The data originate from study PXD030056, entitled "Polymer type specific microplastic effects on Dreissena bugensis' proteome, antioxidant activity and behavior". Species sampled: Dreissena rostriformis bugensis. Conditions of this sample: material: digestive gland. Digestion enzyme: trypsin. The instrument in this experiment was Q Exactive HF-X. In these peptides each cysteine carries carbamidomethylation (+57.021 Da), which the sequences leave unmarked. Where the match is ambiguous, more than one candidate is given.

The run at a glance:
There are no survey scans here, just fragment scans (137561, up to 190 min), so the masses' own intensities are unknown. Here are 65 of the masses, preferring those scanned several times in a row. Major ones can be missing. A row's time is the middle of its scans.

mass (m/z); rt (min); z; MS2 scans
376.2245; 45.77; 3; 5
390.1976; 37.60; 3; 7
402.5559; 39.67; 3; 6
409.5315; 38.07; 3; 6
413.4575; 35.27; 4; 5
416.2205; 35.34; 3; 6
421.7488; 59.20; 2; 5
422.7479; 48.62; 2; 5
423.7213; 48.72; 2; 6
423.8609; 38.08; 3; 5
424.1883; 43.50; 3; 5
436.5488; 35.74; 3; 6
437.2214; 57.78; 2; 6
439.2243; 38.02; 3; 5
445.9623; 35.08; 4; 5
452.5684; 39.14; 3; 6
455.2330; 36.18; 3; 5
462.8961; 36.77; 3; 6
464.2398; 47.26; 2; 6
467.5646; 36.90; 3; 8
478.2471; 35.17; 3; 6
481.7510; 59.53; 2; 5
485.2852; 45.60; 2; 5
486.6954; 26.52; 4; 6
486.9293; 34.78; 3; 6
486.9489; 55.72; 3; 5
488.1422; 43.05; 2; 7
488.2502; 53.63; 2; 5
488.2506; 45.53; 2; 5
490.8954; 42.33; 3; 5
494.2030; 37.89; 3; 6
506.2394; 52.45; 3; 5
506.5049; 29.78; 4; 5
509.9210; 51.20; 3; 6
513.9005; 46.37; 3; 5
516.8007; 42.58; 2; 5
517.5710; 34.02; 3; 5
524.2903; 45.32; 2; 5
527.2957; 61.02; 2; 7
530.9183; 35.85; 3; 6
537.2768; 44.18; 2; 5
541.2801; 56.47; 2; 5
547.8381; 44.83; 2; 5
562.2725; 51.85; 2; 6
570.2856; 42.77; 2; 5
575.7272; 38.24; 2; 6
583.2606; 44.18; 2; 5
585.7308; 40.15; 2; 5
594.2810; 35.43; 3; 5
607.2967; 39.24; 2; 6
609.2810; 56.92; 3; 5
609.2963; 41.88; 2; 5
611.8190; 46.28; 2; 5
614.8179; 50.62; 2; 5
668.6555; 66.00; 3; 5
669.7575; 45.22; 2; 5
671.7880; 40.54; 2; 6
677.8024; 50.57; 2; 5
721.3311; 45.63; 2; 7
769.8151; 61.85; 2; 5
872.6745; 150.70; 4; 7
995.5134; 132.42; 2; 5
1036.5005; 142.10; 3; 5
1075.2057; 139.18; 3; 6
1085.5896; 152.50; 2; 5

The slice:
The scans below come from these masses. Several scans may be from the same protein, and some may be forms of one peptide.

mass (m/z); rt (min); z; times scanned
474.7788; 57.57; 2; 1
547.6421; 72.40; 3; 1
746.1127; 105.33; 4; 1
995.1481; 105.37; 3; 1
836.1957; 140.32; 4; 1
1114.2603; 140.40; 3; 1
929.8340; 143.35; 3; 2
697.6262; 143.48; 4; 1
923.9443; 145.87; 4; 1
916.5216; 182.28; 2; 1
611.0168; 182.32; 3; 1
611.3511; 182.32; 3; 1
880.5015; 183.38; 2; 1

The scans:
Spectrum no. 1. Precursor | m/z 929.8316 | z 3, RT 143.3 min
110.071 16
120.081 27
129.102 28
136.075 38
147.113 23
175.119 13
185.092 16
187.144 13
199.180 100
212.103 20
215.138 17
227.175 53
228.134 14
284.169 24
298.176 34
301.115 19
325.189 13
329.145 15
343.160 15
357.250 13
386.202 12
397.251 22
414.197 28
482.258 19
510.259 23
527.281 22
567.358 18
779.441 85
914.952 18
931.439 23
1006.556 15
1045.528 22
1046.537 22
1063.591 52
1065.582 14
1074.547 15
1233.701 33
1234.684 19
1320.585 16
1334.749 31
Best hit: LIADNLVEDGATLQTGIGNLPDAVLHK
Estimated confidence: 90%
From: Acetyl-CoA hydrolase (DPMN_118906, A0A9D4JRH9, Dreissena polymorpha)
What each peak is: H immonium = 110.071, y1-H2O = 129.102, y1 = 147.113, internal TL-CO = 187.144, a2 = 199.180, internal TL = 215.138, b2 = 227.175, internal NL = 228.134, y2 = 284.169, internal ADN = 301.115, internal NLP = 325.189, internal DNL = 343.160, y3 = 397.251, internal IADN = 414.197, b5-NH3 = 510.259, b5 = 527.281, y5 = 567.358, y7 = 779.441, y9 = 1006.556, y10 = 1063.591, y21-H2O 2+ = 1065.582, y12 = 1233.701, y13 = 1334.749

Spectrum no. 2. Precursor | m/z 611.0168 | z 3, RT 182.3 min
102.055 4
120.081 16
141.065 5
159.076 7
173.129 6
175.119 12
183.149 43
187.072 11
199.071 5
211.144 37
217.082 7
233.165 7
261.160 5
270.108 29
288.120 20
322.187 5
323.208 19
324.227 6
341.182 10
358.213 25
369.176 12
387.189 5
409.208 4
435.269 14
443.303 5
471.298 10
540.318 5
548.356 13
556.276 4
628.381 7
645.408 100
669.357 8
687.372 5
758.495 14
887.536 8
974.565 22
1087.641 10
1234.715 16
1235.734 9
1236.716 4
Best hit: ADTVPIFLSEIPLLFR
Estimated confidence: 99%
From: Acetyl-CoA hydrolase (DPMN_118906, A0A9D4JRH9, Dreissena polymorpha)
What each peak is: E immonium = 102.055, F immonium = 120.081, a2 = 159.076, y1 = 175.119, internal PI-CO = 183.149, b2 = 187.072, internal DT-H2O = 199.071, internal PI = 211.144, internal DT = 217.082, internal IF-CO = 233.165, internal IF = 261.160, b3-H2O = 270.108, b3 = 288.120, y2 = 322.187, y5 2+ = 323.208, internal IPL = 324.227, internal PIF = 358.213, b4-H2O = 369.176, b4 = 387.189, y3 = 435.269, internal PIFL = 471.298, y4 = 548.356, y5-NH3 = 628.381, y5 = 645.408, internal PIFLSE = 687.372, y6 = 758.495, y7 = 887.536, y8 = 974.565, y10 = 1234.715

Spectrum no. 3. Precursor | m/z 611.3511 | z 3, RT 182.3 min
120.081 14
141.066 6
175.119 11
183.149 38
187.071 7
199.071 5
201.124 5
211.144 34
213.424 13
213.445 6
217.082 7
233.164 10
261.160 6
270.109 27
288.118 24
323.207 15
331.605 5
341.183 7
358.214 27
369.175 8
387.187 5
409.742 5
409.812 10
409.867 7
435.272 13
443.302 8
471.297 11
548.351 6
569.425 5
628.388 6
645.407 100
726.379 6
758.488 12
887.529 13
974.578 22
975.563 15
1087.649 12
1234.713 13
Best hit: ADTVPIFLSEIPLLFR selected as M+1
Estimated confidence: 99%
From: Acetyl-CoA hydrolase (DPMN_118906, A0A9D4JRH9, Dreissena polymorpha)
What each peak is: F immonium = 120.081, y1 = 175.119, internal PI-CO = 183.149, b2 = 187.071, internal DT-H2O = 199.071, internal TV = 201.124, internal PI = 211.144, internal DT = 217.082, internal IF-CO = 233.164, internal IF = 261.160, b3-H2O = 270.109, b3 = 288.118, y5 2+ = 323.207, internal PIF = 358.214, b4-H2O = 369.175, b4 = 387.187, y3 = 435.272, internal PIFL = 471.297, y4 = 548.351, y5 = 645.407, b7-H2O = 726.379, y6 = 758.488, y7 = 887.529, y9 = 1087.649, y10 = 1234.713

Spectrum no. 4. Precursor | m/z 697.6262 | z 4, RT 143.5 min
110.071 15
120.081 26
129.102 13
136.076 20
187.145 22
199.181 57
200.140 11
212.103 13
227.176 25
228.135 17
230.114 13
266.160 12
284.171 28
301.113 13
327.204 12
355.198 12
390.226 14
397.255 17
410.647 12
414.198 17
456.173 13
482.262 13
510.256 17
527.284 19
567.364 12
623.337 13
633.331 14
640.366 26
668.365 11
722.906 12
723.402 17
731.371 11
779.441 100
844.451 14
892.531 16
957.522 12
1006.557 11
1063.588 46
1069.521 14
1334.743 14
The same neutral mass as scan 1, in a different charge state and at about the same time. The peaks in common include scan 1's b5, y2, y3, y5, y7, y9, y10 and y13.
Best hit: LIADNLVEDGATLQTGIGNLPDAVLHK
Estimated confidence: 90%
From: Acetyl-CoA hydrolase (DPMN_118906, A0A9D4JRH9, Dreissena polymorpha)
What each peak is: H immonium = 110.071, y1-H2O = 129.102, a2 = 199.181, internal QT-H2O = 212.103, b2 = 227.176, y6 3+ = 228.135, internal QT = 230.114, y2-H2O = 266.160, y2 = 284.171, internal ADN = 301.113, internal NLV = 327.204, y10 3+ = 355.198, y7 2+ = 390.226, y3 = 397.255, internal IADN = 414.198, b5-NH3 = 510.256, b5 = 527.284, y5 = 567.364, b6-NH3 = 623.337, internal PDAVLH = 633.331, b6 = 640.366, y14-H2O 2+ = 722.906, y14-NH3 2+ = 723.402, y7 = 779.441, y8 = 892.531, y9 = 1006.557, y10 = 1063.588, y13 = 1334.743

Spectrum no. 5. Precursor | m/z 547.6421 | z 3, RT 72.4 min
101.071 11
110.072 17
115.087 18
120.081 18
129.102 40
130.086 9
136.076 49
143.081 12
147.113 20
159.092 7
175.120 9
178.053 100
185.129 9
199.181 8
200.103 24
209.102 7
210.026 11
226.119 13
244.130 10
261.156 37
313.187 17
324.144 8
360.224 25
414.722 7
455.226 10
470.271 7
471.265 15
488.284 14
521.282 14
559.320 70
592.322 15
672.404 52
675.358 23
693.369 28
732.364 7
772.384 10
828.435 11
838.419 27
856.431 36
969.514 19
Best hit: AAIQHATYIIAQVNK
Estimated confidence: 99%
From: Acetyl-CoA hydrolase (DPMN_118906, A0A9D4JRH9, Dreissena polymorpha)
What each peak is: Q immonium = 101.071, H immonium = 110.072, a2 = 115.087, y1-H2O = 129.102, y1-NH3 = 130.086, Y immonium = 136.076, b2 = 143.081, y1 = 147.113, internal AI = 185.129, internal AQ = 200.103, internal HA = 209.102, y2-NH3 = 244.130, y2 = 261.156, internal AIQ = 313.187, y3 = 360.224, y4-H2O = 470.271, y4 = 488.284, b5 = 521.282, y5 = 559.320, b6 = 592.322, y6 = 672.404, b7-H2O = 675.358, b7 = 693.369, a8 = 828.435, b8-H2O = 838.419, b8 = 856.431, b9 = 969.514

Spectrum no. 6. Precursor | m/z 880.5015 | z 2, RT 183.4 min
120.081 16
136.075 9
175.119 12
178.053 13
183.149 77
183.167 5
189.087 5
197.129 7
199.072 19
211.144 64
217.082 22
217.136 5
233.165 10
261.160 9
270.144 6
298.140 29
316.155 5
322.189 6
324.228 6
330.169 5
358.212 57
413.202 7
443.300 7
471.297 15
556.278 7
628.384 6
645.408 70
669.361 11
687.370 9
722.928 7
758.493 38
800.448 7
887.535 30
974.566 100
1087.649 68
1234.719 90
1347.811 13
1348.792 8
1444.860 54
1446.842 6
Relative to scan 2, the neutral mass is about 71.04 Da lighter. Shared peaks include that scan's y1, y2, y5, y6, y7, y8 and y10. Shifted by that mass: scan 2's b3 to 217.082 (b2 here), b4 to 316.155 (b3 here).
Best hit: DTVPIFLSEIPLLFR
Estimated confidence: 99%
From: Acetyl-CoA hydrolase (DPMN_118906, A0A9D4JRH9, Dreissena polymorpha)
What each peak is: F immonium = 120.081, y1 = 175.119, internal PI-CO = 183.149, a2 = 189.087, internal VP = 197.129, b2-H2O = 199.072, internal PI = 211.144, b2 = 217.082, internal IF-CO = 233.165, internal IF = 261.160, b3-H2O = 298.140, b3 = 316.155, y2 = 322.189, internal IPL = 324.228, internal LSE = 330.169, internal PIF = 358.212, b4 = 413.202, internal PIFL = 471.297, y5-NH3 = 628.384, y5 = 645.408, internal PIFLSE = 687.370, y12 2+ = 722.928, y6 = 758.493, y7 = 887.535, y8 = 974.566, y9 = 1087.649, y10 = 1234.719, y11 = 1347.811, y12 = 1444.860

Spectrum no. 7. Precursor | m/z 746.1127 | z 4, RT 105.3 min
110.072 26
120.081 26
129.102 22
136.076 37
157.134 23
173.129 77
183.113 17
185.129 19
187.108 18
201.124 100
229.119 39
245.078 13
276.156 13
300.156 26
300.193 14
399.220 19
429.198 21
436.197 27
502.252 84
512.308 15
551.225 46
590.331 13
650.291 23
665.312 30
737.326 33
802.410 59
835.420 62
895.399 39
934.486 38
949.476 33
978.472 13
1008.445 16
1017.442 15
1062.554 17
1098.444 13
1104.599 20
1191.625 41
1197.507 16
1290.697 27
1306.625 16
Best hit: LDAVLIHVSPPDQHGFCSLGTSVDCTR
Estimated confidence: 90%
From: Acetyl-CoA hydrolase (DPMN_118906, A0A9D4JRH9, Dreissena polymorpha)
What each peak is: H immonium = 110.072, F immonium = 120.081, a2 = 201.124, b2 = 229.119, b3 = 300.156, b4 = 399.220, y3 = 436.197, b5 = 512.308, y4 = 551.225, y5 = 650.291, y6 = 737.326, y8 = 895.399, b18-H2O 2+ = 978.472, y18-H2O 2+ = 1008.445, y18 2+ = 1017.442

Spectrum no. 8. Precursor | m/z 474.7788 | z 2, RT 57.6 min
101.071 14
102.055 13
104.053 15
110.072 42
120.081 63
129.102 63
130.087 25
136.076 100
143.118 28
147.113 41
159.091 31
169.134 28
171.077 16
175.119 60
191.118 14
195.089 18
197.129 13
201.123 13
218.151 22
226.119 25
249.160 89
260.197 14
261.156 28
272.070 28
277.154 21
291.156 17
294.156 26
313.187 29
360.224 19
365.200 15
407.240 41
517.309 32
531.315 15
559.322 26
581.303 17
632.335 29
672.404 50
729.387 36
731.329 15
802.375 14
Against scan 5, the neutral mass is about 692.36 Da lighter. Recurring here: that scan's y1, y2, y3, y5 and y6. Shifted by that mass: that scan's b9 to 277.154 (b2 here).
Best hit: YIIAQVNK
Estimated confidence: 99%
From: Acetyl-CoA hydrolase (DPMN_118906, A0A9D4JRH9, Dreissena polymorpha)
What each peak is: Q immonium = 101.071, y1-H2O = 129.102, y1-NH3 = 130.087, Y immonium = 136.076, y1 = 147.113, a2 = 249.160, y2 = 261.156, b2 = 277.154, internal IAQ = 313.187, y3 = 360.224, y5 = 559.322, y6 = 672.404

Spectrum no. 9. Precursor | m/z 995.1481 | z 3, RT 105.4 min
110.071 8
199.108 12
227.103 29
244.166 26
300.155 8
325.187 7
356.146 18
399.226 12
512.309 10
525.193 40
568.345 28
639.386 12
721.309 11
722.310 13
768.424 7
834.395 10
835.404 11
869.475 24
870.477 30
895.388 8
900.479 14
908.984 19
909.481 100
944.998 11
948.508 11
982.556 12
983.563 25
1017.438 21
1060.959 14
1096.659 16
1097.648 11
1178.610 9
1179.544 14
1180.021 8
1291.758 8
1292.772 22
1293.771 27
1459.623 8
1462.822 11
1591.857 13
Best hit: LDAVLIHVSPPDQHGFCSLGTSVDCTR selected as M+2
Estimated confidence: 90%
From: Acetyl-CoA hydrolase (DPMN_118906, A0A9D4JRH9, Dreissena polymorpha)
What each peak is: H immonium = 110.071, b3 = 300.155, b4 = 399.226, b5 = 512.309, y13-H2O 2+ = 721.309, y8 = 895.388, y18 2+ = 1017.438, y19 2+ = 1060.959, y13 = 1459.623

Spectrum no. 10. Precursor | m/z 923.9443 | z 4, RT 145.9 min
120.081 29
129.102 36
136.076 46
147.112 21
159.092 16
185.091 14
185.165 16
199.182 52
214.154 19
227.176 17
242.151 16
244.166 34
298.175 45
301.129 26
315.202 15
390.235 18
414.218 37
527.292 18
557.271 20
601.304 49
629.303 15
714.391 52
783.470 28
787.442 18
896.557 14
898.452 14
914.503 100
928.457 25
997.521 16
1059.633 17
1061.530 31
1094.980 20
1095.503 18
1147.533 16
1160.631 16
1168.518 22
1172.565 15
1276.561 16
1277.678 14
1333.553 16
Best hit: KLYSFLDDNSFVAFHECDFTNNISLISQNPR selected as M+1
Estimated confidence: 55%
From: Acetyl-CoA hydrolase (DPMN_118906, A0A9D4JRH9, Dreissena polymorpha), if the peptide is right
What each peak is: F immonium = 120.081, Y immonium = 136.076, y5 = 601.304, y6 = 714.391, y8 = 914.503, b18 2+ = 1094.980, b19 2+ = 1168.518, y20-H2O 2+ = 1172.565

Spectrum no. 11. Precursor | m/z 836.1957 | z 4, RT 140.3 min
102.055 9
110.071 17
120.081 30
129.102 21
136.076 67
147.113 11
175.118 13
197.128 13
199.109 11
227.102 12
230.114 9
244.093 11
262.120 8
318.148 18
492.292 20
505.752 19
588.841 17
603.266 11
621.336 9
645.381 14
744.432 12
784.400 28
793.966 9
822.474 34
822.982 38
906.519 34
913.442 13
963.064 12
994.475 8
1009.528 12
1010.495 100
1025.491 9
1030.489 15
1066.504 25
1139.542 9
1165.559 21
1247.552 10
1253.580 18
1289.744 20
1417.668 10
Best hit: TAGLKDVQLIHIPTVGPALYNEPEYEGIFR selected as M+1
Estimated confidence: 99%
From: Acetyl-CoA hydrolase (DPMN_118906, A0A9D4JRH9, Dreissena polymorpha)
What each peak is: E immonium = 102.055, H immonium = 110.071, F immonium = 120.081, Y immonium = 136.076, y1 = 175.118, internal PT = 199.109, internal EP = 227.102, b3 = 230.114, internal NE = 244.093, y4 = 492.292, y8 2+ = 505.752, b11 2+ = 588.841, y5 = 621.336, b12 2+ = 645.381, b14 2+ = 744.432, y6 = 784.400, b15 2+ = 793.966, b16 2+ = 822.474, b16 2+ iso1 = 822.982, b18 2+ = 906.519, y7 = 913.442, b19 2+ = 963.064, y8 = 1010.495, y9 = 1139.542, y10 = 1253.580, b12 = 1289.744

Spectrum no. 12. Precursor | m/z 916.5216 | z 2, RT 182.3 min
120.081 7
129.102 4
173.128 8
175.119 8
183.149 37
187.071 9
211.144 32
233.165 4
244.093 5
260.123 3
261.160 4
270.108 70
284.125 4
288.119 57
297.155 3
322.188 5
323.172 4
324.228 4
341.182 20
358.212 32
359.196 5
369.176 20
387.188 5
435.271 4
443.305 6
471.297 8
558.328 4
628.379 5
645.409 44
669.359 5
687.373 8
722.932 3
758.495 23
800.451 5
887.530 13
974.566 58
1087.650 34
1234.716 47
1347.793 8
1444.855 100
Best hit: ADTVPIFLSEIPLLFR selected as M+1
Estimated confidence: 99%
From: Acetyl-CoA hydrolase (DPMN_118906, A0A9D4JRH9, Dreissena polymorpha)
What each peak is: F immonium = 120.081, y1 = 175.119, internal PI-CO = 183.149, b2 = 187.071, internal PI = 211.144, internal IF-CO = 233.165, a3 = 260.123, internal IF = 261.160, b3-H2O = 270.108, b3 = 288.119, y2 = 322.188, internal IPL = 324.228, internal PIF = 358.212, b4-H2O = 369.176, b4 = 387.188, y3 = 435.271, internal PIFL = 471.297, internal PIFLS = 558.328, y5-NH3 = 628.379, y5 = 645.409, internal PIFLSE = 687.373, y12 2+ = 722.932, y6 = 758.495, y7 = 887.530, y8 = 974.566, y9 = 1087.650, y10 = 1234.716, y11 = 1347.793, y12 = 1444.855

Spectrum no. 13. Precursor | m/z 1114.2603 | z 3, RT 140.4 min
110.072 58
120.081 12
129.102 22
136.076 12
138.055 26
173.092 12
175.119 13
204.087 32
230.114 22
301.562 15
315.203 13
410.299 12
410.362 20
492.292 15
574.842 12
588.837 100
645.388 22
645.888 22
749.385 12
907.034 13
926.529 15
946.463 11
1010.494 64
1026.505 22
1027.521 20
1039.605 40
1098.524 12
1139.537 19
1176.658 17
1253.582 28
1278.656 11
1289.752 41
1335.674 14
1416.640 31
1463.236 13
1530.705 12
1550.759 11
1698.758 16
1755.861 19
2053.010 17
Best hit: TAGLKDVQLIHIPTVGPALYNEPEYEGIFR
Estimated confidence: 90%
From: Acetyl-CoA hydrolase (DPMN_118906, A0A9D4JRH9, Dreissena polymorpha)
What each peak is: H immonium = 110.072, F immonium = 120.081, Y immonium = 136.076, b2 = 173.092, y1 = 175.119, b3 = 230.114, y4 = 492.292, b11 2+ = 588.837, b12 2+ = 645.388, b12 2+ iso1 = 645.888, b9 = 926.529, y8 = 1010.494, y18 2+ = 1026.505, b10 = 1039.605, y9 = 1139.537, b11 = 1176.658, y10 = 1253.582, b12 = 1289.752, y11 = 1416.640

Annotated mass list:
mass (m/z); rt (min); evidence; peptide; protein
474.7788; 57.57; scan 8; YIIAQVNK; Acetyl-CoA hydrolase (A0A9D4JRH9)
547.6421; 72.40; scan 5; AAIQHATYIIAQVNK; Acetyl-CoA hydrolase (A0A9D4JRH9)
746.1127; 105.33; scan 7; LDAVLIHVSPPDQHGFCSLGTSVDCTR; Acetyl-CoA hydrolase (A0A9D4JRH9)
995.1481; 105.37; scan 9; LDAVLIHVSPPDQHGFCSLGTSVDCTR selected as M+2; Acetyl-CoA hydrolase (A0A9D4JRH9)
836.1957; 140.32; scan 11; TAGLKDVQLIHIPTVGPALYNEPEYEGIFR selected as M+1; Acetyl-CoA hydrolase (A0A9D4JRH9)
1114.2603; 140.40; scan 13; TAGLKDVQLIHIPTVGPALYNEPEYEGIFR; Acetyl-CoA hydrolase (A0A9D4JRH9)
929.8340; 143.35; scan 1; LIADNLVEDGATLQTGIGNLPDAVLHK; Acetyl-CoA hydrolase (A0A9D4JRH9)
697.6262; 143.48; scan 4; LIADNLVEDGATLQTGIGNLPDAVLHK; Acetyl-CoA hydrolase (A0A9D4JRH9)
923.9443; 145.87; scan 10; KLYSFLDDNSFVAFHECDFTNNISLISQNPR selected as M+1 (uncertain); Acetyl-CoA hydrolase (A0A9D4JRH9), if the peptide is right
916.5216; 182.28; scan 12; ADTVPIFLSEIPLLFR selected as M+1; Acetyl-CoA hydrolase (A0A9D4JRH9)
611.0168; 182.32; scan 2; ADTVPIFLSEIPLLFR; Acetyl-CoA hydrolase (A0A9D4JRH9)
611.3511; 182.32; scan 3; ADTVPIFLSEIPLLFR selected as M+1; Acetyl-CoA hydrolase (A0A9D4JRH9)
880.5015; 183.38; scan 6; DTVPIFLSEIPLLFR; Acetyl-CoA hydrolase (A0A9D4JRH9)

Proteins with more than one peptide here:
- Scans 1, 2, 3, 4, 5, 6, 7, 8, 9, 11, 12 and 13: 7 peptides of Acetyl-CoA hydrolase (DPMN_118906, A0A9D4JRH9, Dreissena polymorpha). These scans cover residues 80-109, 128-143, 149-190 and 234-260 of its 470 residues. Scan 10 may belong here too.